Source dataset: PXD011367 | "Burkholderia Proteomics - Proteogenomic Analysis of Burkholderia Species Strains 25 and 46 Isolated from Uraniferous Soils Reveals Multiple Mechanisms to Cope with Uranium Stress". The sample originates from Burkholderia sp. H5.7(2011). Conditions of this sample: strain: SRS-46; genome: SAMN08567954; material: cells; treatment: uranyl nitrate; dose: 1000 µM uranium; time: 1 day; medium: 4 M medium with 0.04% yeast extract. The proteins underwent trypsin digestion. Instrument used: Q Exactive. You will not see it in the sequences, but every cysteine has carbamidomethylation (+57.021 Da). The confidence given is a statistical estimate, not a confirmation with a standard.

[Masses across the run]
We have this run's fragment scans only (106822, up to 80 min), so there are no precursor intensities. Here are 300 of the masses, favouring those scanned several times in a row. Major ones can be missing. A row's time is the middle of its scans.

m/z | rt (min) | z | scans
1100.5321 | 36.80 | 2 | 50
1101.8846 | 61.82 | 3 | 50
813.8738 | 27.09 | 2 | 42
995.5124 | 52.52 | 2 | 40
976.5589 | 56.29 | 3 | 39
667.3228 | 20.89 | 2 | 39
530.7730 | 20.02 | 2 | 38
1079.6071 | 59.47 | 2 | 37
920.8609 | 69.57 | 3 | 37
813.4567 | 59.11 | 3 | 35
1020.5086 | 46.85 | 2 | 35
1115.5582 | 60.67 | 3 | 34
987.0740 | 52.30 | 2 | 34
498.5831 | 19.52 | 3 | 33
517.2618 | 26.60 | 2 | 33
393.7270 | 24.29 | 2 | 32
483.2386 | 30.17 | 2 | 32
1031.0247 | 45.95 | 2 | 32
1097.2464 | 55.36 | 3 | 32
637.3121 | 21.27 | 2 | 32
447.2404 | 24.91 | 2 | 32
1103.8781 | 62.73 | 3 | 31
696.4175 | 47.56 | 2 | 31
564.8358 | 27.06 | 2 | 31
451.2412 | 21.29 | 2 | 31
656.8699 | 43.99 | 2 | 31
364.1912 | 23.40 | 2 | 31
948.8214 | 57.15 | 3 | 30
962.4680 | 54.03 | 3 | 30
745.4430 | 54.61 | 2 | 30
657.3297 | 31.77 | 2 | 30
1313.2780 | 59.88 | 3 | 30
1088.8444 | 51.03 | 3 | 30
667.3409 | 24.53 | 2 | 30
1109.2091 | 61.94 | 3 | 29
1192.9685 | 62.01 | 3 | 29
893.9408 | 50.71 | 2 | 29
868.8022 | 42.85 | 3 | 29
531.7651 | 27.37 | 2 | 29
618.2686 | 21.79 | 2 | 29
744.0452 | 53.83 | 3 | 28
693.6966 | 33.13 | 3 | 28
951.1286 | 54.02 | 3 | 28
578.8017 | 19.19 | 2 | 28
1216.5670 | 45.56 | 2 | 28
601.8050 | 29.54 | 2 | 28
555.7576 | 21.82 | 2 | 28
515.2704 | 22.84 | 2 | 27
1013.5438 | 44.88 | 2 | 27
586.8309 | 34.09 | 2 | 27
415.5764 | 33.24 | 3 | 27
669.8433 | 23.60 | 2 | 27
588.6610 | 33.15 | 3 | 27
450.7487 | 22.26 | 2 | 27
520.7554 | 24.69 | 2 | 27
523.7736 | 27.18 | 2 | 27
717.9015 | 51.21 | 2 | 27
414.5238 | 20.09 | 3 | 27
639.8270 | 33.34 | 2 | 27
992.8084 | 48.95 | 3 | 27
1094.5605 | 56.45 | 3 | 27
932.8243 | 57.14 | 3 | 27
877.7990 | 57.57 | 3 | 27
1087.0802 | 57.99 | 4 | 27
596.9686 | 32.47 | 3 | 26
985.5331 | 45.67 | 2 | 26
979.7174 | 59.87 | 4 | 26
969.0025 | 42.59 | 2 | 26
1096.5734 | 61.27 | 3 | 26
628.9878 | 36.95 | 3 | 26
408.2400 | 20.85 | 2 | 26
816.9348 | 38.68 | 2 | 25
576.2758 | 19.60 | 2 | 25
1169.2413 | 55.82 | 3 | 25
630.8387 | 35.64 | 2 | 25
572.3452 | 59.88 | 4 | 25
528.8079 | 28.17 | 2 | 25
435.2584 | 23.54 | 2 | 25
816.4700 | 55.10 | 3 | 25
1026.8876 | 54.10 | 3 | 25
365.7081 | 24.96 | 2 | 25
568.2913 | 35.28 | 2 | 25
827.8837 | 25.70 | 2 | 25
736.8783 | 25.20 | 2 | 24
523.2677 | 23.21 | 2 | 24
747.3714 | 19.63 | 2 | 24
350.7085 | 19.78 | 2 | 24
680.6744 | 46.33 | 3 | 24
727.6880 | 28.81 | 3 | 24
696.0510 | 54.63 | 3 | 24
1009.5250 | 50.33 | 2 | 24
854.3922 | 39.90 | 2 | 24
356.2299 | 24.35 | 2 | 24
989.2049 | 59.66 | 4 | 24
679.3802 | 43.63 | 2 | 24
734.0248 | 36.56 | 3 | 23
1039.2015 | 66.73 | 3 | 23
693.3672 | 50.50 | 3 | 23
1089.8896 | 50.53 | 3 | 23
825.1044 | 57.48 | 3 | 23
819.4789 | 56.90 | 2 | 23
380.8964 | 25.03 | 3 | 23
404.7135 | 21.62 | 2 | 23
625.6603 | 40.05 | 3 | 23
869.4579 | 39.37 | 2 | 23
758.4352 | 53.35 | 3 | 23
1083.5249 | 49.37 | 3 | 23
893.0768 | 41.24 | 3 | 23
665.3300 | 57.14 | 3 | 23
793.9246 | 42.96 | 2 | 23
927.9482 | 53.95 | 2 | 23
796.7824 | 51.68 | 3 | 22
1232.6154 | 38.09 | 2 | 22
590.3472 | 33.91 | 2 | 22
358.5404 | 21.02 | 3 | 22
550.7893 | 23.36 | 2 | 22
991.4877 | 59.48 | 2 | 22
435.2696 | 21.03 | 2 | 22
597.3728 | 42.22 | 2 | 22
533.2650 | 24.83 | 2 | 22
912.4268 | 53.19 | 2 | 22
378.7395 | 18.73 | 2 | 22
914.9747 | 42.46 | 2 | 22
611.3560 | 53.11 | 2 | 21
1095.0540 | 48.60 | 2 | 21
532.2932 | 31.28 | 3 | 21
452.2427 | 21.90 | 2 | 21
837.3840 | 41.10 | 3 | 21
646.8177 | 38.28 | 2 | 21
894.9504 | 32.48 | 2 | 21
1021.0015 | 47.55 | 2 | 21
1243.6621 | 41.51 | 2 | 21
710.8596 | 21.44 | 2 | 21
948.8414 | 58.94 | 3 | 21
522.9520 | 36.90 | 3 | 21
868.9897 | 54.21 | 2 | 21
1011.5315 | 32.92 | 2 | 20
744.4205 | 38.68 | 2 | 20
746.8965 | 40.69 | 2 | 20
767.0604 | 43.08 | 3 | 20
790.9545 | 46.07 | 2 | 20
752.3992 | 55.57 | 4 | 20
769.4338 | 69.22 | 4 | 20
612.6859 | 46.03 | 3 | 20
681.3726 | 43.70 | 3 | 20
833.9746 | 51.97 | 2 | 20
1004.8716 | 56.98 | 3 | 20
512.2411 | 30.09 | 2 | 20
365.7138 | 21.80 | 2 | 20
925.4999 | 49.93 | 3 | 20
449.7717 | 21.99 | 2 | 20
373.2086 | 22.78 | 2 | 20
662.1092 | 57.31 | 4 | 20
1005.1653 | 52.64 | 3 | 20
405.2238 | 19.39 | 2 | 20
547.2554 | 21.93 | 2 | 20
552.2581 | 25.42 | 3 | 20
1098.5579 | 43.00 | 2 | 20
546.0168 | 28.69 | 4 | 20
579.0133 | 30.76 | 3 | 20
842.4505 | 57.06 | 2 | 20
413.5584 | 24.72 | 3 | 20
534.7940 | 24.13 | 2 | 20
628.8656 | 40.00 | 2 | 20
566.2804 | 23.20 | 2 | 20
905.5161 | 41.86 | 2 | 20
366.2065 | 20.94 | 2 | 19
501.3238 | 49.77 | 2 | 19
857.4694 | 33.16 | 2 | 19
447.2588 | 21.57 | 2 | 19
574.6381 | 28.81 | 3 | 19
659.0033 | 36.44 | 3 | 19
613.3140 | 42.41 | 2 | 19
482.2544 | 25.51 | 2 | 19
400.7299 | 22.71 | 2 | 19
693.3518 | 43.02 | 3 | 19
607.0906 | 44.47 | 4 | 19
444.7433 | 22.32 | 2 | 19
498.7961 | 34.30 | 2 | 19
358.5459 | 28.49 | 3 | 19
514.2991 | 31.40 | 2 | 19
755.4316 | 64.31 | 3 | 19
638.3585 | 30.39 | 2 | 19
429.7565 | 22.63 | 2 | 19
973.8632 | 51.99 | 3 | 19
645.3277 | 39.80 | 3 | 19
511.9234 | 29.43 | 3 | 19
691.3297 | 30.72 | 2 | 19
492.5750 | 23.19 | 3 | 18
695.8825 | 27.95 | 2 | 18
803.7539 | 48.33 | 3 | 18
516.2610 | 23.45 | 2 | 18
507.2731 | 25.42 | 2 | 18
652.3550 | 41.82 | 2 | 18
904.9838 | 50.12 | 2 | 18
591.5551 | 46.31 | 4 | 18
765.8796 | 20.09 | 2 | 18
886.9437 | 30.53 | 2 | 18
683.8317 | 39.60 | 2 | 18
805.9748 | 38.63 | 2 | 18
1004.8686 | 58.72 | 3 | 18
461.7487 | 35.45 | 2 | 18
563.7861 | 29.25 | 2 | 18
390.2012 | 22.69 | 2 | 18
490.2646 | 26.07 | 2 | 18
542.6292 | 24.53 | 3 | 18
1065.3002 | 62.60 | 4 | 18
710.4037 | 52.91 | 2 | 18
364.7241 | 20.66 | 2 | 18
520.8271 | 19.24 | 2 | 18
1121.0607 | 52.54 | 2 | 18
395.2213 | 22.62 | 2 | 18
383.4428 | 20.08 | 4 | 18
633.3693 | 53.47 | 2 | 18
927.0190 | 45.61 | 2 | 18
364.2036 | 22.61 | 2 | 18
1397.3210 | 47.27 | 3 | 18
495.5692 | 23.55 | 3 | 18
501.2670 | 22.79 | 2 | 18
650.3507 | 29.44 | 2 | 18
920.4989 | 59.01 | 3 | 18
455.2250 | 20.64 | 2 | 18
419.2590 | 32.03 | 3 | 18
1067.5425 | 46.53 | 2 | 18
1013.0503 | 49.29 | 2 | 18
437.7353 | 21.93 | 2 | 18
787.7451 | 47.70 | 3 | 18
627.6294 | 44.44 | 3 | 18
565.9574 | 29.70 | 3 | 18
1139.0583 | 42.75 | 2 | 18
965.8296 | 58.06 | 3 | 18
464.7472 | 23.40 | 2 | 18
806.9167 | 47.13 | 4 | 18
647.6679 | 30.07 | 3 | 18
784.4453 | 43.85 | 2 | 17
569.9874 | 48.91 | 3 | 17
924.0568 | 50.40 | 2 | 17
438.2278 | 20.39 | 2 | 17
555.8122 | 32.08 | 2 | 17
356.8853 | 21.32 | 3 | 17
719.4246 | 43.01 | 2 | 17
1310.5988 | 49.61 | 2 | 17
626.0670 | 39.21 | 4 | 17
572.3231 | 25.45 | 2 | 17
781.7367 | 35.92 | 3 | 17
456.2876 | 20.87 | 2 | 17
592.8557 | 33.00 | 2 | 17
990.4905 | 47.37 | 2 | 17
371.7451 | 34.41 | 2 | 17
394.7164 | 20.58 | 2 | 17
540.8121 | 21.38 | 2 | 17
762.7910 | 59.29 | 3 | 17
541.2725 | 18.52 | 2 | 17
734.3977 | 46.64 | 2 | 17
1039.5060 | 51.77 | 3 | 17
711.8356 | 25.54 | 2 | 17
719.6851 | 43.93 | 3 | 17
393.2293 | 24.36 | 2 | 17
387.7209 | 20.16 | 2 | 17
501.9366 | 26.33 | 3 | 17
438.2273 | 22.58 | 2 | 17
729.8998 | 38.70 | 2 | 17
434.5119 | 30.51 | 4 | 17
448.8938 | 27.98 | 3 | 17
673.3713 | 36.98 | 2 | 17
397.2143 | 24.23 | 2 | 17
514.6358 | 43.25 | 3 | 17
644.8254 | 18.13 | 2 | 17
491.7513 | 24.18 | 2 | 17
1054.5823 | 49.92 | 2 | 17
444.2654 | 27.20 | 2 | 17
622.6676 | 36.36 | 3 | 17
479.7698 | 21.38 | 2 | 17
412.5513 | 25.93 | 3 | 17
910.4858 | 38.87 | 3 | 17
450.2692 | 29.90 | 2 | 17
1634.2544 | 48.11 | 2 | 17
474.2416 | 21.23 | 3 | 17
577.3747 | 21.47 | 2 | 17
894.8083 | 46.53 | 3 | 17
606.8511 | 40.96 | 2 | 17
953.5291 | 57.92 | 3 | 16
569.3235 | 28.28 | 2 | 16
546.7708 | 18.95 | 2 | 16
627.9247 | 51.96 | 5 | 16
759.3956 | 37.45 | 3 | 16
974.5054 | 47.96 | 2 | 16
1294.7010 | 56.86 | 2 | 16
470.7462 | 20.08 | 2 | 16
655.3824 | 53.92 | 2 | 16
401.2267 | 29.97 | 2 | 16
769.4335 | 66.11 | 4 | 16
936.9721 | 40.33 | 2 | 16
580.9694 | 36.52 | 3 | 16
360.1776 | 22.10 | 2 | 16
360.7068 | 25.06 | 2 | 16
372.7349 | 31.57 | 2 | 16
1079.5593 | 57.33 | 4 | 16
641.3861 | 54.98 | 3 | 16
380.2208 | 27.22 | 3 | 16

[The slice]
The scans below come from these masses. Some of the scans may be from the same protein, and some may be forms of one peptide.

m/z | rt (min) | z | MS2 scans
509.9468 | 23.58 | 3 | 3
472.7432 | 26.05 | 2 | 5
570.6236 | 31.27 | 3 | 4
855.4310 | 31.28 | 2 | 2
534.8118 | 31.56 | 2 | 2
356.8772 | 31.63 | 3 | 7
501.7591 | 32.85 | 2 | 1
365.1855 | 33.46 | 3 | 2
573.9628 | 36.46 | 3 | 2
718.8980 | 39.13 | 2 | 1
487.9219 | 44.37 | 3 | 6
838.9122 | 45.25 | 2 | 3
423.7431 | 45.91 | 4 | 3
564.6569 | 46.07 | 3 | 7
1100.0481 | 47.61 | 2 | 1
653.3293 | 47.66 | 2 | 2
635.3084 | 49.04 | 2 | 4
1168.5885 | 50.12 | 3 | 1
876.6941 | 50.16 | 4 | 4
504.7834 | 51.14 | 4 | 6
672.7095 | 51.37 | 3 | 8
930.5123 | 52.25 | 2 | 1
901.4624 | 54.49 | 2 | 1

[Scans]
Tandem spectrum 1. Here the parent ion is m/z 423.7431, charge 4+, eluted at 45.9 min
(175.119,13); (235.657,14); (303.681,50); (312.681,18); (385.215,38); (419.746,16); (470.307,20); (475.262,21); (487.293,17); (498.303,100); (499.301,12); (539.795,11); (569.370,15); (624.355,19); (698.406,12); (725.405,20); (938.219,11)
Fragment annotation: y1 (175.119) | y4 (487.293) | y5 (624.355) | y5++ (312.681) | y6 (725.405) | y7++ (419.746) | b3 (385.215) | b4 (498.303) | y8-NH3++ (475.262) | a4 (470.307)
Suggested sequence: VRELVEQLTHNVVR
Confidence in the match: very strong, 99%
From: Ribonucleoside-diphosphate reductase (WK53_14700, A0AAW3N9J5, Burkholderia ubonensis)

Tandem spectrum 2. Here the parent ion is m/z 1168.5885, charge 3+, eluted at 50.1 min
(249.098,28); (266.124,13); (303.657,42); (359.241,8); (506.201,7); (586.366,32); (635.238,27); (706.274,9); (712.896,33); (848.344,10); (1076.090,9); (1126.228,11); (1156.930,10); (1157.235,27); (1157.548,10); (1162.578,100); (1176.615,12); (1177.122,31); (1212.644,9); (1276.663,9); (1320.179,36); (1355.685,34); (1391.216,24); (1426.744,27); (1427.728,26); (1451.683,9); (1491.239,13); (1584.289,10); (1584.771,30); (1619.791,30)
Fragment annotation: y3 (359.241) | y5 (586.366) | y26++ (1320.179) | y27++ (1355.685) | y28++ (1391.216) | y29++ (1426.744) | y30++ (1491.239) | y32++ (1584.289) | y33++ (1619.791) | b2 (266.124) | b2-NH3 (249.098) | b5-NH3 (506.201) | b6-NH3 (635.238) | b7-NH3 (706.274) | b9-NH3 (848.344) | precursor-H2O+++ (1162.578)
Suggested sequence: QHAGEEAAAAGGESTTGINVVDNGVTRPLDLNALR
Confidence in the match: strong, 90%
From: a variant or close relative of Ribonucleoside-diphosphate reductase (WK53_14700, A0AAW3N9J5, Burkholderia ubonensis)

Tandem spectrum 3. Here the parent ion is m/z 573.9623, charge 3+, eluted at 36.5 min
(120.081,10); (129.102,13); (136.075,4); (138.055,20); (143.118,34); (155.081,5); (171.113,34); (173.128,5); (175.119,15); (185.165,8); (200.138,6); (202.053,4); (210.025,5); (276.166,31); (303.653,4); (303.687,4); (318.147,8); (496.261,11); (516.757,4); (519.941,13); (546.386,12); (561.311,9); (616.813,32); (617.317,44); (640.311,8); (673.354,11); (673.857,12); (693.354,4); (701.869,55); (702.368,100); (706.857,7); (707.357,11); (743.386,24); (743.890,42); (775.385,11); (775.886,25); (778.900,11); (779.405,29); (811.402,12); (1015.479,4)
Fragment annotation: y1 (175.119) | y2 (276.166) | y4 (561.311) | y8++ (516.757) | y10++ (616.813) | y11++ (673.354) | y12++ (701.869) | y13++ (775.385) | b2 (171.113) | b3 (318.147) | y8-NH3 (1015.479) | y12-NH3++ (693.354) | y13-CH4SO++ (743.386) | a2 (143.118) | y10++ isotope (617.317) | y11++ isotope (673.857) | y13-CH4SO++ isotope (743.890)
Suggested sequence: VAM(+15.99)GLSLNEIDRETR
Confidence in the match: very strong, 99%
From: a variant or close relative of Ribonucleoside-diphosphate reductase (WK53_14700, A0AAW3N9J5, Burkholderia ubonensis)

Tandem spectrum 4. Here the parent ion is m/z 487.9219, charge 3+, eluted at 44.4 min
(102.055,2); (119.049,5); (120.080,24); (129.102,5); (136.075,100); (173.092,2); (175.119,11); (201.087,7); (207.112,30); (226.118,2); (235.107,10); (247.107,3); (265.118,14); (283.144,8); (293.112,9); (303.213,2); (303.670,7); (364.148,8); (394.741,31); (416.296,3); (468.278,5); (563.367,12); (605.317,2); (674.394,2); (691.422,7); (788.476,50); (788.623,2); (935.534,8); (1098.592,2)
Fragment annotation: y1 (175.119) | y2 (303.213) | y3 (416.296) | y4 (563.367) | y5 (691.422) | y6 (788.476) | y6++ (394.741) | y7 (935.534) | y7++ (468.278) | y8 (1098.592) | b2 (235.107) | b3 (364.148) | y5-NH3 (674.394) | y9-H2O++ (605.317) | a2 (207.112) | int. AE-CO (173.092) | int. AE (201.087) | int. PQ (226.118) | int. EY-CO (265.118) | int. EY (293.112) | imm. E (102.055) | imm. F (120.080) | imm. Y (136.075)
Suggested sequence: YAEYFPQFLKR
Confidence in the match: very strong, 99%
From: Ribonucleoside-diphosphate reductase (WK53_14700, A0AAW3N9J5, Burkholderia ubonensis)

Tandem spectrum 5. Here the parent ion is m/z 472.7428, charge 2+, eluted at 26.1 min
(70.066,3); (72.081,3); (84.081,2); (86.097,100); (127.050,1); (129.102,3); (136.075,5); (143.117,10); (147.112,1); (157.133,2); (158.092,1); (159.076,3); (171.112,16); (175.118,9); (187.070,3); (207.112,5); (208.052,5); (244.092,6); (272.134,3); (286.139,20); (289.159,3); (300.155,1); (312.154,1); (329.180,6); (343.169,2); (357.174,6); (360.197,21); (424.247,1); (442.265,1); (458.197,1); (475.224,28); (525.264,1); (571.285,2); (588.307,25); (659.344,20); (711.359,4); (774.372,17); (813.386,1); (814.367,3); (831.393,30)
Fragment annotation: y1 (175.118) | y2 (289.159) | y3 (360.197) | y4 (475.224) | y5 (588.307) | y6 (659.344) | y7 (774.372) | y8 (831.393) | b2 (171.112) | b3 (286.139) | b4 (357.174) | y1-NH3 (158.092) | y2-NH3 (272.134) | y3-NH3 (343.169) | y4-NH3 (458.197) | y5-NH3 (571.285) | y8-H2O (813.386) | y8-NH3 (814.367) | a2 (143.117) | a4 (329.180) | int. DA-CO (159.076) | int. DA (187.070) | int. GDA (244.092) | int. DAL (300.155) | imm. L/I (86.097)
Suggested sequence: LGDALDANR
Confidence in the match: very strong, 99%
From: Ribonucleoside-diphosphate reductase (WK53_14700, A0AAW3N9J5, Burkholderia ubonensis)

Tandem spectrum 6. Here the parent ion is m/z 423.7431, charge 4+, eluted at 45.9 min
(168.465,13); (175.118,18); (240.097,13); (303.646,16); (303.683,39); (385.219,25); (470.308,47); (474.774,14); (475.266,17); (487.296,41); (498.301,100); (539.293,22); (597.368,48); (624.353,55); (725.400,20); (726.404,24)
The same precursor as scan 1 and at about the same time. Recurring here: scan 1's b3, b4, y1, y4, y5 and y6.
Fragment annotation: y1 (175.118) | y4 (487.296) | y5 (624.353) | y6 (725.400) | b3 (385.219) | b4 (498.301) | b5 (597.368) | b6 (726.404) | y8-H2O++ (474.774) | y8-NH3++ (475.266) | y9-H2O++ (539.293) | a4 (470.308)
Suggested sequence: VRELVEQLTHNVVR
Confidence in the match: very strong, 99%
From: Ribonucleoside-diphosphate reductase (WK53_14700, A0AAW3N9J5, Burkholderia ubonensis)

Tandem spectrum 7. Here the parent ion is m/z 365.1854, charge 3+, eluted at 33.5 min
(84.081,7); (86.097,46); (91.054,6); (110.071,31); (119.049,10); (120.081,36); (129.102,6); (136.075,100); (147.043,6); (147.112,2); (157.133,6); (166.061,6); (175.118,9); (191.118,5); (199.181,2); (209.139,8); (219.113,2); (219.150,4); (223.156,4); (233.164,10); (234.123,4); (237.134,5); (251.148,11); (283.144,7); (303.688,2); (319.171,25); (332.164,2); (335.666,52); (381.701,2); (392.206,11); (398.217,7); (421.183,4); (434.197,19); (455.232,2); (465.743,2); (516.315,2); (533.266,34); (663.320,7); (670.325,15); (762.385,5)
Fragment annotation: y1 (175.118) | y3 (319.171) | y4 (434.197) | y5 (533.266) | y6 (670.325) | y6++ (335.666) | y7++ (392.206) | y8++ (465.743) | a2 (283.144) | int. HV-CO (209.139) | int. LH-CO (223.156) | int. HV (237.134) | int. LH (251.148) | int. FLH (398.217) | imm. L/I (86.097) | imm. H (110.071) | imm. F (120.081) | imm. Y (136.075)
Suggested sequence: YFLHVDGSR
Confidence in the match: very strong, 99%
From: Ribonucleoside-diphosphate reductase (WK53_14700, A0AAW3N9J5, Burkholderia ubonensis)

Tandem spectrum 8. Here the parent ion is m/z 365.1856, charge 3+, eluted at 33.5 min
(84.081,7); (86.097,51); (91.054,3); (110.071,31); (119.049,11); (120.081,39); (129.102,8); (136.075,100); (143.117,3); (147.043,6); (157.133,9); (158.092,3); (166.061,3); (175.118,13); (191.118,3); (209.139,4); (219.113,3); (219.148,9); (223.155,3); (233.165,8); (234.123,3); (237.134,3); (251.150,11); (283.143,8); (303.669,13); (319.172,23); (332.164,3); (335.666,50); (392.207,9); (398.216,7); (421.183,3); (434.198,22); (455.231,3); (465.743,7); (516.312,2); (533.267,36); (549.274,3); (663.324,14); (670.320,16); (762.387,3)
Same precursor as scan 7 and at about the same time. The peaks in common include scan 7's y1, y3, y4, y5, y6, y6++, y7++ and y8++.
Fragment annotation: y1 (175.118) | y3 (319.172) | y4 (434.198) | y5 (533.267) | y6 (670.320) | y6++ (335.666) | y7++ (392.207) | y8++ (465.743) | y1-NH3 (158.092) | a2 (283.143) | int. HV-CO (209.139) | int. LH-CO (223.155) | int. HV (237.134) | int. LH (251.150) | int. FLH (398.216) | imm. L/I (86.097) | imm. H (110.071) | imm. F (120.081) | imm. Y (136.075)
Suggested sequence: YFLHVDGSR
Confidence in the match: very strong, 99%
From: Ribonucleoside-diphosphate reductase (WK53_14700, A0AAW3N9J5, Burkholderia ubonensis)

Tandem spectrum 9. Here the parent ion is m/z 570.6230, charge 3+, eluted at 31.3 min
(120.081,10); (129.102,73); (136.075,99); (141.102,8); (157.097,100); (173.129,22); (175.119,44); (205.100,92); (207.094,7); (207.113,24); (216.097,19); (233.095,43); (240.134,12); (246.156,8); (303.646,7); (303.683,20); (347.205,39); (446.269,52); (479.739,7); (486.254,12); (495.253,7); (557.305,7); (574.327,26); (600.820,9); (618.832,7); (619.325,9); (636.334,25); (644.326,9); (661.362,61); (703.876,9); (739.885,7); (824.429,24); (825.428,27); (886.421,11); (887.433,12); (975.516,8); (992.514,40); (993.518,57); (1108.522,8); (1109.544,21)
Fragment annotation: y1 (175.119) | y2 (246.156) | y3 (347.205) | y4 (446.269) | y5 (574.327) | y6 (661.362) | y7 (824.429) | y9 (992.514) | b2 (233.095) | b8 (886.421) | y5-NH3 (557.305) | y6-NH3 (644.326) | a2 (205.100) | int. SQ (216.097) | int. IEKD (486.254) | imm. Y (136.075)
Suggested sequence: TMIEKDPAYSQVTAR
Confidence in the match: very strong, 99%
From: Ribonucleoside-diphosphate reductase (WK53_14700, A0AAW3N9J5, Burkholderia ubonensis)

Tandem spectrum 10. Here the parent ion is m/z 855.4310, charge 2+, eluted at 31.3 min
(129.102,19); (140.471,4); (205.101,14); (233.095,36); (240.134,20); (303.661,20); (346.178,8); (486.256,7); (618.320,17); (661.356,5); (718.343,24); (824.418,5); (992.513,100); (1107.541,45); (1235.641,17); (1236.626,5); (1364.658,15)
Same neutral mass as scan 9, at another charge and at about the same time. Shared peaks include that scan's b2, y6, y7 and y9.
Fragment annotation: y6 (661.356) | y7 (824.418) | y9 (992.513) | y10 (1107.541) | y11 (1235.641) | y11++ (618.320) | y12 (1364.658) | b2 (233.095) | b3 (346.178) | b6 (718.343) | a2 (205.101) | int. IEKD (486.256)
Suggested sequence: TMIEKDPAYSQVTAR
Confidence in the match: very strong, 99%
From: Ribonucleoside-diphosphate reductase (WK53_14700, A0AAW3N9J5, Burkholderia ubonensis)

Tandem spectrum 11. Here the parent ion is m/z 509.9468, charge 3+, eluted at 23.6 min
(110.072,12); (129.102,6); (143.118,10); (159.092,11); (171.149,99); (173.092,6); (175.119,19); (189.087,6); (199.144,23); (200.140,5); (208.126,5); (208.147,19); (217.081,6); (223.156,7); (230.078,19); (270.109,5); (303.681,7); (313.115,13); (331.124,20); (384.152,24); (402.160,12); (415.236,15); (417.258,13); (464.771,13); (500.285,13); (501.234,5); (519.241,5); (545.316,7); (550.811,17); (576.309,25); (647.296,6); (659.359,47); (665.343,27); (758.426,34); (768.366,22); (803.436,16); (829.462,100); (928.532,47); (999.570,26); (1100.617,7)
Fragment annotation: y1 (175.119) | y4 (417.258) | y5 (545.316) | y6 (659.359) | y7 (758.426) | y8 (829.462) | y8++ (415.236) | y9 (928.532) | y9++ (464.771) | y10 (999.570) | y10++ (500.285) | y11 (1100.617) | y11++ (550.811) | y13++ (665.343) | b2 (199.144) | a2 (171.149) | int. TA (173.092) | int. DT-CO (189.087) | int. DT (217.081) | int. ND (230.078) | int. NDT-H2O (313.115) | int. NDT (331.124) | int. NDTA (402.160)
Suggested sequence: VVNDTAVAVNQGGKR
Confidence in the match: very strong, 99%
From: Ribonucleoside-diphosphate reductase (WK53_14700, A0AAW3N9J5, Burkholderia ubonensis)

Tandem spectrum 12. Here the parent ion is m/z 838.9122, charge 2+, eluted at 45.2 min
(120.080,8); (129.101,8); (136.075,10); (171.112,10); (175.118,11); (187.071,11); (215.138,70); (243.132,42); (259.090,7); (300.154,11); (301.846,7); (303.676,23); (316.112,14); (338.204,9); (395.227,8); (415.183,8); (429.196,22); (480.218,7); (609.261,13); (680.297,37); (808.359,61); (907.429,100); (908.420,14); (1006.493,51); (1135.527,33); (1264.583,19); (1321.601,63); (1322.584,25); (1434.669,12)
Fragment annotation: y1 (175.118) | y4 (480.218) | y5 (609.261) | y6 (680.297) | y7 (808.359) | y8 (907.429) | y9 (1006.493) | y10 (1135.527) | y11 (1264.583) | y12 (1321.601) | y13 (1434.669) | b2 (243.132) | b3-H2O (338.204) | b4-H2O (395.227) | a2 (215.138) | int. LG (171.112) | int. GE (187.071) | int. EE (259.090) | int. LGE (300.154) | int. GEE (316.112) | int. GEEV (415.183) | int. LGEE (429.196)
Suggested sequence: EILGEEVVQAEM(+15.99)SAR
Confidence in the match: very strong, 99%
From: a variant or close relative of Ribonucleoside-diphosphate reductase (WK53_14700, A0AAW3N9J5, Burkholderia ubonensis)

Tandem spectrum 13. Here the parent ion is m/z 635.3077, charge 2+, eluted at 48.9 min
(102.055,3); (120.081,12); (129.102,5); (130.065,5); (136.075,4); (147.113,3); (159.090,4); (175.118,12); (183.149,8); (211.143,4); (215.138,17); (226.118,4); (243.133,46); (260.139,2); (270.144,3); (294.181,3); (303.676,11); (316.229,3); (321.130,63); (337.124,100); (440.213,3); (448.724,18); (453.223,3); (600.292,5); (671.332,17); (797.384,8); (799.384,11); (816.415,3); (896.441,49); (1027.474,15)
Fragment annotation: y1 (175.118) | y3 (453.223) | y4 (600.292) | y5 (671.332) | y6 (799.384) | y7 (896.441) | y7++ (448.724) | y8 (1027.474) | b2 (243.133) | y7-NH3++ (440.213) | a2 (215.138) | int. PQ (226.118) | imm. E (102.055) | imm. F (120.081)
Suggested sequence: IEMPQAFFMR
Confidence in the match: very strong, 99%
From: Ribonucleoside-diphosphate reductase (WK53_14700, A0AAW3N9J5, Burkholderia ubonensis)

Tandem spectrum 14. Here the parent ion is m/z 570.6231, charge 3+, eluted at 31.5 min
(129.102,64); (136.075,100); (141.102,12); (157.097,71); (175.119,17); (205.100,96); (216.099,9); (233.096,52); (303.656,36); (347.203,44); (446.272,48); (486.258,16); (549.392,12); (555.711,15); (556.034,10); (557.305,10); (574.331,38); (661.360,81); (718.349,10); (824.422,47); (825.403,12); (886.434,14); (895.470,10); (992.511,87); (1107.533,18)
The same neutral mass as scan 10, in a different charge state and at about the same time. Recurring here: that scan's b2, b6, y6, y7, y9 and y10.
Fragment annotation: y1 (175.119) | y3 (347.203) | y4 (446.272) | y5 (574.331) | y6 (661.360) | y7 (824.422) | y8 (895.470) | y9 (992.511) | y10 (1107.533) | b2 (233.096) | b6 (718.349) | b8 (886.434) | y5-NH3 (557.305) | a2 (205.100) | int. SQ (216.099) | int. IEKD (486.258) | imm. Y (136.075)
Suggested sequence: TMIEKDPAYSQVTAR
Confidence in the match: very strong, 99%
From: Ribonucleoside-diphosphate reductase (WK53_14700, A0AAW3N9J5, Burkholderia ubonensis)

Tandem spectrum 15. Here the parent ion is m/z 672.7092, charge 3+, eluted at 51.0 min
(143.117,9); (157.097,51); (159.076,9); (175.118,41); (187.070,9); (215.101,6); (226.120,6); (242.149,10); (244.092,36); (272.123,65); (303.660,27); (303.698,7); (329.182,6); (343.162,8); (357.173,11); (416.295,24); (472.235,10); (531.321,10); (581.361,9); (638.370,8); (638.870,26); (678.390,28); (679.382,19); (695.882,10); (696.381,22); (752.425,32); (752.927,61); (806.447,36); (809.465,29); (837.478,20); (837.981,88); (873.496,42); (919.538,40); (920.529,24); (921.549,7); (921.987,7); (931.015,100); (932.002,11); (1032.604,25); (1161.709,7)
Fragment annotation: y1 (175.118) | y3 (416.295) | y4 (531.321) | y5 (678.390) | y6 (806.447) | y7 (919.538) | y8 (1032.604) | y10++ (638.370) | y11++ (695.882) | y12++ (752.425) | y14++ (837.478) | b2 (157.097) | b3 (272.123) | b4 (343.162) | y16-NH3++ (921.987) | int. DA-CO (159.076) | int. DA (187.070) | int. VD (215.101) | int. LQ (242.149) | int. DAG (244.092) | int. DAGL (357.173) | int. LDDK (472.235)
Suggested sequence: GVDAGLLDDKLLQFDLKR
Confidence in the match: very strong, 99%
From: Ribonucleoside-diphosphate reductase (WK53_14700, A0AAW3N9J5, Burkholderia ubonensis)

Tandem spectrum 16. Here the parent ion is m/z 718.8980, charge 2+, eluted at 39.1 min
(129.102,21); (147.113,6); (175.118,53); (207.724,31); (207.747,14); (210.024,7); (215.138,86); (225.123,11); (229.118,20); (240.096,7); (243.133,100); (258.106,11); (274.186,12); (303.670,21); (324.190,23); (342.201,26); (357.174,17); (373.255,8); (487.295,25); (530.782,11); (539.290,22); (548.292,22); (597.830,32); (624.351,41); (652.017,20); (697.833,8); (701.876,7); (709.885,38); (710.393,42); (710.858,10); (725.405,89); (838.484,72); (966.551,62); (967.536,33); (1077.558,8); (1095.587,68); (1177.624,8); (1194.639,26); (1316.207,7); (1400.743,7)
Compared with scan 1, the neutral mass is about 255.16 Da lighter. Recurring here: that scan's y1, y4, y5 and y6.
Fragment annotation: y1 (175.118) | y2 (274.186) | y3 (373.255) | y4 (487.295) | y5 (624.351) | y6 (725.405) | y7 (838.484) | y8 (966.551) | y9 (1095.587) | y9++ (548.292) | y10 (1194.639) | y10++ (597.830) | b2 (243.133) | b3 (342.201) | y9-H2O++ (539.290) | y10-NH3 (1177.624) | b2-H2O (225.123) | b3-H2O (324.190) | a2 (215.138) | precursor-H2O++ (709.885) | int. VE (229.118) | int. EQ-H2O (240.096) | int. EQ (258.106) | int. VEQ (357.174) | precursor-H2O++ isotope (710.393)
Suggested sequence: ELVEQLTHNVVR
Confidence in the match: very strong, 99%
From: Ribonucleoside-diphosphate reductase (WK53_14700, A0AAW3N9J5, Burkholderia ubonensis)

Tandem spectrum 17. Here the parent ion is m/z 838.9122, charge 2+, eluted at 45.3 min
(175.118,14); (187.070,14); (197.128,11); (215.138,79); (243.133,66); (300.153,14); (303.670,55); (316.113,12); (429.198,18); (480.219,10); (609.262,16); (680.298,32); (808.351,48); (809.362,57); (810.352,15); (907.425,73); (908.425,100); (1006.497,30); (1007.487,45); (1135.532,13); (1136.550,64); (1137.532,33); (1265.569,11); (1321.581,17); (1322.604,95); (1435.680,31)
Same precursor as scan 12 and at about the same time. Recurring here: that scan's y1, y4, y5, y6, y7, y8, y9 and y10.
Fragment annotation: y1 (175.118) | y4 (480.219) | y5 (609.262) | y6 (680.298) | y7 (808.351) | y8 (907.425) | y9 (1006.497) | y10 (1135.532) | b2 (243.133) | a2 (215.138) | int. GE (187.070) | int. LGE (300.153) | int. GEE (316.113) | int. LGEE (429.198)
Suggested sequence: EILGEEVVQAEM(+15.99)SAR
Confidence in the match: very strong, 99%
From: a variant or close relative of Ribonucleoside-diphosphate reductase (WK53_14700, A0AAW3N9J5, Burkholderia ubonensis)

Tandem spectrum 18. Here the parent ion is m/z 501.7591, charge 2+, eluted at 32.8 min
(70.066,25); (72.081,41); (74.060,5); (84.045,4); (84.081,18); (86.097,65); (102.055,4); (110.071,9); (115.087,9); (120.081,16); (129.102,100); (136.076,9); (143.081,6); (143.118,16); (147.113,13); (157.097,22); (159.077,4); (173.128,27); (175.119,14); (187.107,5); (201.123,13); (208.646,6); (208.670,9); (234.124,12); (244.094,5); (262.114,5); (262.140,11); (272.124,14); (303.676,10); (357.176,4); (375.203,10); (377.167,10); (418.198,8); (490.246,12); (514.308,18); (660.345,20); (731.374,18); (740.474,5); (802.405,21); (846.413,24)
Fragment annotation: y1 (147.113) | y2 (262.140) | y3 (377.167) | y4 (490.246) | y8 (846.413) | b2 (157.097) | b3 (272.124) | a2 (129.102) | int. DAG (244.094) | int. DAGL (357.176) | imm. V (72.081) | imm. K-NH3 (84.081) | imm. L/I (86.097)
Suggested sequence: GVDAGLLDDK
Confidence in the match: very strong, 99%
From: Ribonucleoside-diphosphate reductase (WK53_14700, A0AAW3N9J5, Burkholderia ubonensis)

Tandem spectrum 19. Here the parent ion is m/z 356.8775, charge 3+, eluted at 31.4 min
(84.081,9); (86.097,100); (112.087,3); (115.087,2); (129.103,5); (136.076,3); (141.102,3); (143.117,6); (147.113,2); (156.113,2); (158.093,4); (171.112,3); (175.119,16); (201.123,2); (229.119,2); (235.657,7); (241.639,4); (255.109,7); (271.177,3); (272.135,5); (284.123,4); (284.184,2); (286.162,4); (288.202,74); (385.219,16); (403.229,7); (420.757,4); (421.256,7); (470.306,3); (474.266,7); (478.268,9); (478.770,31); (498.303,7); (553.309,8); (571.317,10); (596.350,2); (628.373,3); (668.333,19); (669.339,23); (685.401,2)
Fragment annotation: y1 (175.119) | y2 (288.202) | y3 (403.229) | y4 (474.266) | y5 (571.317) | y5++ (286.162) | y7++ (420.757) | y8++ (478.268) | b2 (229.119) | b3 (385.219) | b4 (498.303) | y1-NH3 (158.093) | y2-NH3 (271.177) | y5-H2O (553.309) | a2 (201.123) | a4 (470.306) | int. DR (272.135) | int. PAD (284.123) | imm. L/I (86.097) | imm. R-NH3 (112.087)
Suggested sequence: IDRIPADLR
Confidence in the match: very strong, 99%
From: a variant or close relative of Ribonucleoside-diphosphate reductase (WK53_14700, A0AAW3N9J5, Burkholderia ubonensis)

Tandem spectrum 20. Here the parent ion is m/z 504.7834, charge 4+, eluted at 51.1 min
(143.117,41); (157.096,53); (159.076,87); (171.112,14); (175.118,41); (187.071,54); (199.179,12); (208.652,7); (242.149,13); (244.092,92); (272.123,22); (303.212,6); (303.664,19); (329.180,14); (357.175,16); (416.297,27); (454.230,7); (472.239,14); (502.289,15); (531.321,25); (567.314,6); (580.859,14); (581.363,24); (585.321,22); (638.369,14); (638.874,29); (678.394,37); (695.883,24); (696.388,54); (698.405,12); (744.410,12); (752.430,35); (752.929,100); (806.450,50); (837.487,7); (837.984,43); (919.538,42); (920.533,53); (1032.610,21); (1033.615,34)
Same neutral mass as scan 15, at another charge and at about the same time. Recurring here: scan 15's y5, y6, y7, y8, y10++, y11++, y12++ and y14++.
Fragment annotation: y1 (175.118) | y2 (303.212) | y3 (416.297) | y3++ (208.652) | y4 (531.321) | y5 (678.394) | y6 (806.450) | y7 (919.538) | y8 (1032.610) | y9++ (580.859) | y10++ (638.369) | y11++ (695.883) | y12++ (752.430) | y14++ (837.487) | b2 (157.096) | b3 (272.123) | int. AGL (242.149) | int. DAG (244.092) | int. DAGL (357.175) | int. LDDK (472.239)
Suggested sequence: GVDAGLLDDKLLQFDLKR
Confidence in the match: very strong, 99%
From: Ribonucleoside-diphosphate reductase (WK53_14700, A0AAW3N9J5, Burkholderia ubonensis)

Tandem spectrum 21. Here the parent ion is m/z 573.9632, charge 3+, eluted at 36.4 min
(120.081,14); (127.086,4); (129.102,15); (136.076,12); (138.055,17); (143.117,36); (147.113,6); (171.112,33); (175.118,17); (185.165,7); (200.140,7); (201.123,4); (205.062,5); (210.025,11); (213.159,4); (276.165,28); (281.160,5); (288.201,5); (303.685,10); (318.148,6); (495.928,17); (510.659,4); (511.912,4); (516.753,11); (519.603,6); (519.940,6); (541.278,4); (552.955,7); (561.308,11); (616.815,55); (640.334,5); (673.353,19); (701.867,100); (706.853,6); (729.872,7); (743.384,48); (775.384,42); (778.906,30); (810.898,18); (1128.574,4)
The same precursor as scan 3 and at about the same time. The peaks in common include scan 3's y1, y2, y4, y8++, y10++, y11++, y12++ and y13++.
Fragment annotation: y1 (175.118) | y2 (276.165) | y4 (561.308) | y4++ (281.160) | y8++ (516.753) | y10++ (616.815) | y11++ (673.353) | y12++ (701.867) | y13++ (775.384) | y14++ (810.898) | b2 (171.112) | b3 (318.148) | y9-NH3 (1128.574) | y13-CH4SO++ (743.384) | y14-CH4SO++ (778.906) | a2 (143.117) | int. LS (201.123) | int. M(+15.99)G (205.062)
Suggested sequence: VAM(+15.99)GLSLNEIDRETR
Confidence in the match: very strong, 99%
From: a variant or close relative of Ribonucleoside-diphosphate reductase (WK53_14700, A0AAW3N9J5, Burkholderia ubonensis)

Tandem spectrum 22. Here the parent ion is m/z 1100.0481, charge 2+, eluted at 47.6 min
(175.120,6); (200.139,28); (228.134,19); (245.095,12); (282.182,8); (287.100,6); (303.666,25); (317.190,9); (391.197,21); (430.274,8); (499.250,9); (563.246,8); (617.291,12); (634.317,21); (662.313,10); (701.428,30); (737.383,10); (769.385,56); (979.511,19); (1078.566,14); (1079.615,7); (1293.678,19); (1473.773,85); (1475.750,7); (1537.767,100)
Fragment annotation: y1 (175.120) | y3 (317.190) | y4 (430.274) | y7 (701.428) | y9 (979.511) | y12 (1293.678) | y14 (1537.767) | y14++ (769.385) | b2 (228.134) | b3 (391.197) | b5 (563.246) | b6 (662.313) | y14-CH4SO (1473.773) | y14-CH4SO++ (737.383) | a2 (200.139) | a6 (634.317) | int. PM(+15.99) (245.095)
Suggested sequence: NLYDGVPM(+15.99)SQVYDSAILAAR
Confidence in the match: very strong, 99%
From: Ribonucleoside-diphosphate reductase (WK53_14700, A0AAW3N9J5, Burkholderia ubonensis)

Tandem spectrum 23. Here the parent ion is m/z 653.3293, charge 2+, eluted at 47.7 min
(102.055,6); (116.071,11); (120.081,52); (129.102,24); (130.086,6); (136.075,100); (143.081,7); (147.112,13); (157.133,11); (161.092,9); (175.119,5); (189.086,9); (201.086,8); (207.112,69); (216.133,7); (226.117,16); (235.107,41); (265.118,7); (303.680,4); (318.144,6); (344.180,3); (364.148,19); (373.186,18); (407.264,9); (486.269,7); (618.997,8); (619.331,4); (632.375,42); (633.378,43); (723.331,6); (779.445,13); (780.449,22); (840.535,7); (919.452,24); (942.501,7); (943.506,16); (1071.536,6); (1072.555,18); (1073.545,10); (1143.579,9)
Relative to scan 4, the neutral mass is about 156.10 Da lighter. The peaks in common include that scan's b2 and b3. Shifted by that mass: scan 4's y2 to 147.112 (y1 here), y4 to 407.264 (y3 here), y6 to 632.375 (y5 here), y7 to 779.445 (y6 here), y8 to 942.501 (y7 here).
Fragment annotation: y1 (147.112) | y3 (407.264) | y5 (632.375) | y6 (779.445) | y7 (942.501) | y8 (1071.536) | b2 (235.107) | b3 (364.148) | y1-H2O (129.102) | y1-NH3 (130.086) | a2 (207.112) | int. AE (201.086) | int. PQ (226.117) | int. FPQ (373.186) | int. PQFL (486.269) | imm. E (102.055) | imm. F (120.081) | imm. Y (136.075)
Suggested sequence: YAEYFPQFLK
Confidence in the match: very strong, 99%
From: Ribonucleoside-diphosphate reductase (WK53_14700, A0AAW3N9J5, Burkholderia ubonensis)

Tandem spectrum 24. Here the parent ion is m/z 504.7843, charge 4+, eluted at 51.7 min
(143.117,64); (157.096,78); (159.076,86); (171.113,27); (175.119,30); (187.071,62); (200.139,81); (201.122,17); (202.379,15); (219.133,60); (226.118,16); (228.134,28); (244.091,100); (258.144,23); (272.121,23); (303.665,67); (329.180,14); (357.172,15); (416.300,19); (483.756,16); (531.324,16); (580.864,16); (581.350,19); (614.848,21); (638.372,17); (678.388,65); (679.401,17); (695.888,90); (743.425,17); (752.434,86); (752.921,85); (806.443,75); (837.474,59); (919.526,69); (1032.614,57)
Same neutral mass as scan 15, in a different charge state. Recurring here: that scan's y5, y6, y7, y8, y10++, y11++, y12++ and y14++.
Fragment annotation: y1 (175.119) | y3 (416.300) | y4 (531.324) | y5 (678.388) | y6 (806.443) | y7 (919.526) | y8 (1032.614) | y9++ (580.864) | y10++ (638.372) | y11++ (695.888) | y12++ (752.434) | y14++ (837.474) | b2 (157.096) | b3 (272.121) | y3-NH3++ (200.139) | y12-H2O++ (743.425) | b10-H2O++ (483.756) | int. GL-CO (143.117) | int. DA-CO (159.076) | int. GL (171.113) | int. DA (187.071) | int. DAG (244.091) | int. DAGL (357.172)
Suggested sequence: GVDAGLLDDKLLQFDLKR
Confidence in the match: very strong, 99%
From: Ribonucleoside-diphosphate reductase (WK53_14700, A0AAW3N9J5, Burkholderia ubonensis)

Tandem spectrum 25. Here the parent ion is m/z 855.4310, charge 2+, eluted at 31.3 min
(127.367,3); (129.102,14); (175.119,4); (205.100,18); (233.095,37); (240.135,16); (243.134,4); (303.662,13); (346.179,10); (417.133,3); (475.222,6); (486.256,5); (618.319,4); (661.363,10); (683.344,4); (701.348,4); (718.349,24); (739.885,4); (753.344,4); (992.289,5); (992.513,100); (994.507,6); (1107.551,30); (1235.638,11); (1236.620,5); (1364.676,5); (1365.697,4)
The same precursor as scan 10 and at about the same time. Recurring here: that scan's b3, b6, y6, y9, y10, y11, y11++ and y12.
Fragment annotation: y1 (175.119) | y6 (661.363) | y9 (992.513) | y10 (1107.551) | y11 (1235.638) | y11++ (618.319) | y12 (1364.676) | b2 (233.095) | b3 (346.179) | b4 (475.222) | b6 (718.349) | a2 (205.100) | int. IE (243.134) | int. IEKD (486.256)
Suggested sequence: TMIEKDPAYSQVTAR
Confidence in the match: very strong, 99%
From: Ribonucleoside-diphosphate reductase (WK53_14700, A0AAW3N9J5, Burkholderia ubonensis)

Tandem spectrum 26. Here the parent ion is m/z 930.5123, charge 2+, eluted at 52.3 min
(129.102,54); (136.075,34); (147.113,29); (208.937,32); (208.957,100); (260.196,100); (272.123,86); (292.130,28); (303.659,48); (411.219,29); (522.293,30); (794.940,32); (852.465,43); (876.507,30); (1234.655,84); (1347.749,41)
Relative to scan 20, the neutral mass is about 156.09 Da lighter. The peaks in common include that scan's b3. Shifted by that mass: that scan's y2 to 147.113 (y1 here), y3 to 260.196 (y2 here), y5 to 522.293 (y4 here), y8 to 876.507 (y7 here).
Fragment annotation: y1 (147.113) | y2 (260.196) | y4 (522.293) | y7 (876.507) | y10 (1234.655) | y11 (1347.749) | y14++ (794.940) | y15++ (852.465) | b3 (272.123) | a2 (129.102)
Suggested sequence: GVDAGLLDDKLLQFDLK
Confidence in the match: very strong, 99%
From: Ribonucleoside-diphosphate reductase (WK53_14700, A0AAW3N9J5, Burkholderia ubonensis)

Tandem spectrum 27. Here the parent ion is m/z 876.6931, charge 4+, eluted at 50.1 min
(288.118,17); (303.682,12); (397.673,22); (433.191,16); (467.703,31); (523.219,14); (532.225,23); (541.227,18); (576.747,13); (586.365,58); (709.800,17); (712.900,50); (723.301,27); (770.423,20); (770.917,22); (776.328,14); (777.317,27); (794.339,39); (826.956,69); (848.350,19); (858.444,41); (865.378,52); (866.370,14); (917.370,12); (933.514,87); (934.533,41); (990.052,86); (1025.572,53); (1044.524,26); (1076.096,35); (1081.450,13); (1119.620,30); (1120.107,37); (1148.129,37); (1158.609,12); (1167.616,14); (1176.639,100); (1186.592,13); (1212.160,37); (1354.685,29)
Fragment annotation: y5 (586.365) | y15++ (826.956) | y17++ (933.514) | y18++ (990.052) | y21++ (1119.620) | b5 (523.219) | b7 (723.301) | b8 (794.339) | b8++ (397.673) | b9 (865.378) | b9++ (433.191) | b8-H2O (776.328) | b8-NH3 (777.317) | b9-NH3 (848.350)
Suggested sequence: QHAGEEAAAAGGESTTGINVVDNGVTRPLDLNALR
Confidence in the match: strong, 90%
From: a variant or close relative of Ribonucleoside-diphosphate reductase (WK53_14700, A0AAW3N9J5, Burkholderia ubonensis)
Further peaks fit a co-eluting peptide: TALNPAAAWPFPTGSRP/2 at m/z 877.46, with y8 (858.444) | y9 (1044.524) | y11 (1186.592) | y13 (1354.685)

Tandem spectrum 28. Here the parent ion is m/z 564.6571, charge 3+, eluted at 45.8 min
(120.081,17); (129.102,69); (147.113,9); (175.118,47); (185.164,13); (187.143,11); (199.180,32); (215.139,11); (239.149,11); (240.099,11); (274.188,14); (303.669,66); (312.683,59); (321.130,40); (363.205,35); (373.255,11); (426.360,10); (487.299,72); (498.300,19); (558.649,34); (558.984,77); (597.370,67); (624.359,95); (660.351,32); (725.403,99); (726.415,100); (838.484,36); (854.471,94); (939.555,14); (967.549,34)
Same neutral mass as scan 1, at another charge and at about the same time. Recurring here: scan 1's b4, y1, y4, y5, y5++ and y6.
Fragment annotation: y1 (175.118) | y2 (274.188) | y3 (373.255) | y4 (487.299) | y5 (624.359) | y5++ (312.683) | y6 (725.403) | y6++ (363.205) | y7 (838.484) | b4 (498.300) | b5 (597.370) | b6 (726.415) | b7 (854.471) | b8 (967.549) | b11++ (660.351) | b2-NH3 (239.149) | b2-NH3++ (120.081) | a8 (939.555) | precursor-H2O+++ (558.649) | precursor-NH3+++ (558.984) | int. LT-CO (187.143) | int. LT (215.139)
Suggested sequence: VRELVEQLTHNVVR
Confidence in the match: very strong, 99%
From: Ribonucleoside-diphosphate reductase (WK53_14700, A0AAW3N9J5, Burkholderia ubonensis)

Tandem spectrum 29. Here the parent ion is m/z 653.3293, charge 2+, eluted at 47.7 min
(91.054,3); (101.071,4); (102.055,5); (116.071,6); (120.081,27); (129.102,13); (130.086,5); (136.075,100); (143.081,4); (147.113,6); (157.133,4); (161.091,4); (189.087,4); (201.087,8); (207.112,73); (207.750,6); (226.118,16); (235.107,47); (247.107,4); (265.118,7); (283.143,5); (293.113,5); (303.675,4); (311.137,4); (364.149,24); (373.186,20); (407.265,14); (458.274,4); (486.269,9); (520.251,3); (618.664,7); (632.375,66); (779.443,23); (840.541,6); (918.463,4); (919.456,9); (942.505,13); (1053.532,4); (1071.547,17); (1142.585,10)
The same precursor as scan 23 and at about the same time. Shared peaks include that scan's b2, b3, y1, y3, y5, y6, y7 and y8.
Fragment annotation: y1 (147.113) | y3 (407.265) | y5 (632.375) | y6 (779.443) | y7 (942.505) | y8 (1071.547) | y9 (1142.585) | b2 (235.107) | b3 (364.149) | y1-H2O (129.102) | y1-NH3 (130.086) | y8-H2O (1053.532) | a2 (207.112) | int. AE (201.087) | int. PQ (226.118) | int. EY-CO (265.118) | int. YF-CO (283.143) | int. EY (293.113) | int. YF (311.137) | int. FPQ (373.186) | int. PQFL (486.269) | int. FPQF (520.251) | imm. Q (101.071) | imm. E (102.055) | imm. F (120.081) | imm. Y (136.075)
Suggested sequence: YAEYFPQFLK
Confidence in the match: very strong, 99%
From: Ribonucleoside-diphosphate reductase (WK53_14700, A0AAW3N9J5, Burkholderia ubonensis)

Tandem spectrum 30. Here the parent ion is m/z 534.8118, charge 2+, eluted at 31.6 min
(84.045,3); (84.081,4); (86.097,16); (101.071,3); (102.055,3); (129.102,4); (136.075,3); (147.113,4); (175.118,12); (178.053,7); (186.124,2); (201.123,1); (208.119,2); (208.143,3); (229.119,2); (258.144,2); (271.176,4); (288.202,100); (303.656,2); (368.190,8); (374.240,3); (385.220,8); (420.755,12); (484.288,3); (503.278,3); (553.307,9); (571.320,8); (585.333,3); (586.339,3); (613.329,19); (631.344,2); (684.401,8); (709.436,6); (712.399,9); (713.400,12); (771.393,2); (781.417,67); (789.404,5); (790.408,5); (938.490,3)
Same neutral mass as scan 19, in a different charge state and at about the same time. Recurring here: scan 19's b2, b3, y1, y2, y5 and y7++.
Fragment annotation: y1 (175.118) | y2 (288.202) | y5 (571.320) | y6 (684.401) | y7++ (420.755) | b2 (229.119) | b3 (385.220) | b7 (781.417) | y2-NH3 (271.176) | y5-H2O (553.307) | b3-NH3 (368.190) | a2 (201.123) | imm. L/I (86.097)
Suggested sequence: IDRIPADLR
Confidence in the match: very strong, 99%
From: a variant or close relative of Ribonucleoside-diphosphate reductase (WK53_14700, A0AAW3N9J5, Burkholderia ubonensis)
Further peaks fit a co-eluting peptide: RVEVEVVGTQEVQK/3 at m/z 533.96, with y1 (147.113) | y3 (374.240) | b4 (484.288) | y4 (503.278) | b5 (613.329) | b6 (712.399) | y7 (789.404)

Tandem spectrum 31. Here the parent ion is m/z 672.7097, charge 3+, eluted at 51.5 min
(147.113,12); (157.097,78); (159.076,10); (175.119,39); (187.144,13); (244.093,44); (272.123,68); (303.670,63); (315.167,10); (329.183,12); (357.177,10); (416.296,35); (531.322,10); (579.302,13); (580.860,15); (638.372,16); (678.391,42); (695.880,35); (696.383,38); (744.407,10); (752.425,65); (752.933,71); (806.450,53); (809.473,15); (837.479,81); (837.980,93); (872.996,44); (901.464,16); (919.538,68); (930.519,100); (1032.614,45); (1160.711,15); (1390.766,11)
Same neutral mass as scan 24, in a different charge state and at about the same time. The peaks in common include scan 24's y6, y7, y8, y9++, y10++, y11++, y12++ and y14++.
Fragment annotation: y1 (175.119) | y3 (416.296) | y4 (531.322) | y5 (678.391) | y6 (806.450) | y7 (919.538) | y8 (1032.614) | y9 (1160.711) | y9++ (580.860) | y10++ (638.372) | y11 (1390.766) | y11++ (695.880) | y12++ (752.425) | y14++ (837.479) | y15++ (872.996) | y16++ (930.519) | b2 (157.097) | b3 (272.123) | int. DAG (244.093) | int. DAGL (357.177) | y11++ isotope (696.383) | y12++ isotope (752.933) | y14++ isotope (837.980)
Suggested sequence: GVDAGLLDDKLLQFDLKR
Confidence in the match: very strong, 99%
From: Ribonucleoside-diphosphate reductase (WK53_14700, A0AAW3N9J5, Burkholderia ubonensis)

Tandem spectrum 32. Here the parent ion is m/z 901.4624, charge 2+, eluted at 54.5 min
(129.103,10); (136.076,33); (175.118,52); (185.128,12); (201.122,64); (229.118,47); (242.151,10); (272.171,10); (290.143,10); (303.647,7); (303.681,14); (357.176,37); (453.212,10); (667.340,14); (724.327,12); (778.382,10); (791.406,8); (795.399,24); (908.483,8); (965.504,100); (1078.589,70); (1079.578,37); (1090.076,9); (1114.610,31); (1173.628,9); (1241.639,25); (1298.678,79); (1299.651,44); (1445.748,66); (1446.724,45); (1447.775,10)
Fragment annotation: y1 (175.118) | y2 (290.143) | y3 (453.212) | y5 (667.340) | y6 (795.399) | y7 (908.483) | y8 (965.504) | y9 (1078.589) | y10 (1241.639) | y11 (1298.678) | y12 (1445.748) | b2 (229.118) | b3 (357.176) | b6 (724.327) | a2 (201.122) | int. LQ (242.151) | imm. Y (136.076)
Suggested sequence: DLQFGYLGLQTLYDR
Confidence in the match: very strong, 99%
From: Ribonucleoside-diphosphate reductase (WK53_14700, A0AAW3N9J5, Burkholderia ubonensis)

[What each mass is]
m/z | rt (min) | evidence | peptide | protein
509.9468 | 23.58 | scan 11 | VVNDTAVAVNQGGKR | Ribonucleoside-diphosphate reductase (A0AAW3N9J5)
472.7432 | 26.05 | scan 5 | LGDALDANR | Ribonucleoside-diphosphate reductase (A0AAW3N9J5)
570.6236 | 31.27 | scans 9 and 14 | TMIEKDPAYSQVTAR | Ribonucleoside-diphosphate reductase (A0AAW3N9J5)
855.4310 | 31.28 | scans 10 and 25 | TMIEKDPAYSQVTAR | Ribonucleoside-diphosphate reductase (A0AAW3N9J5)
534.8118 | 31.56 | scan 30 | IDRIPADLR | a variant or close relative of Ribonucleoside-diphosphate reductase (A0AAW3N9J5)
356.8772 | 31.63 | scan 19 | IDRIPADLR | a variant or close relative of Ribonucleoside-diphosphate reductase (A0AAW3N9J5)
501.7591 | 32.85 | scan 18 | GVDAGLLDDK | Ribonucleoside-diphosphate reductase (A0AAW3N9J5)
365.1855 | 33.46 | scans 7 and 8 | YFLHVDGSR | Ribonucleoside-diphosphate reductase (A0AAW3N9J5)
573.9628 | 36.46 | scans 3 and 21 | VAM(+15.99)GLSLNEIDRETR | a variant or close relative of Ribonucleoside-diphosphate reductase (A0AAW3N9J5)
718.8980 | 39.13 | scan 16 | ELVEQLTHNVVR | Ribonucleoside-diphosphate reductase (A0AAW3N9J5)
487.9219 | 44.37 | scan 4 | YAEYFPQFLKR | Ribonucleoside-diphosphate reductase (A0AAW3N9J5)
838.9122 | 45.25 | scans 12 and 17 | EILGEEVVQAEM(+15.99)SAR | a variant or close relative of Ribonucleoside-diphosphate reductase (A0AAW3N9J5)
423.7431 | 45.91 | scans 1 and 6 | VRELVEQLTHNVVR | Ribonucleoside-diphosphate reductase (A0AAW3N9J5)
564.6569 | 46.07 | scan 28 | VRELVEQLTHNVVR | Ribonucleoside-diphosphate reductase (A0AAW3N9J5)
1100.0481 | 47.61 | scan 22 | NLYDGVPM(+15.99)SQVYDSAILAAR | Ribonucleoside-diphosphate reductase (A0AAW3N9J5)
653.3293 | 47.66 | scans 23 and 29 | YAEYFPQFLK | Ribonucleoside-diphosphate reductase (A0AAW3N9J5)
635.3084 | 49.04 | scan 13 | IEMPQAFFMR | Ribonucleoside-diphosphate reductase (A0AAW3N9J5)
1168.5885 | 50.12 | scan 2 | QHAGEEAAAAGGESTTGINVVDNGVTRPLDLNALR | a variant or close relative of Ribonucleoside-diphosphate reductase (A0AAW3N9J5)
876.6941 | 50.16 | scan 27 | QHAGEEAAAAGGESTTGINVVDNGVTRPLDLNALR | a variant or close relative of Ribonucleoside-diphosphate reductase (A0AAW3N9J5)
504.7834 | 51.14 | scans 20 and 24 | GVDAGLLDDKLLQFDLKR | Ribonucleoside-diphosphate reductase (A0AAW3N9J5)
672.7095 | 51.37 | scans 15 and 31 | GVDAGLLDDKLLQFDLKR | Ribonucleoside-diphosphate reductase (A0AAW3N9J5)
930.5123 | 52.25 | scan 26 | GVDAGLLDDKLLQFDLK | Ribonucleoside-diphosphate reductase (A0AAW3N9J5)
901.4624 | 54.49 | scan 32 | DLQFGYLGLQTLYDR | Ribonucleoside-diphosphate reductase (A0AAW3N9J5)

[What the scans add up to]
- Scans 1, 2, 3, 4, 5, 6, 7, 8, 9, 10, 11, 12, 13, 14, 15, 16, 17, 18, 19, 20, 21, 22, 23, 24, 25, 26, 27, 28, 29, 30, 31 and 32: 18 peptides of Ribonucleoside-diphosphate reductase (WK53_14700, A0AAW3N9J5, Burkholderia ubonensis) or of its close relatives.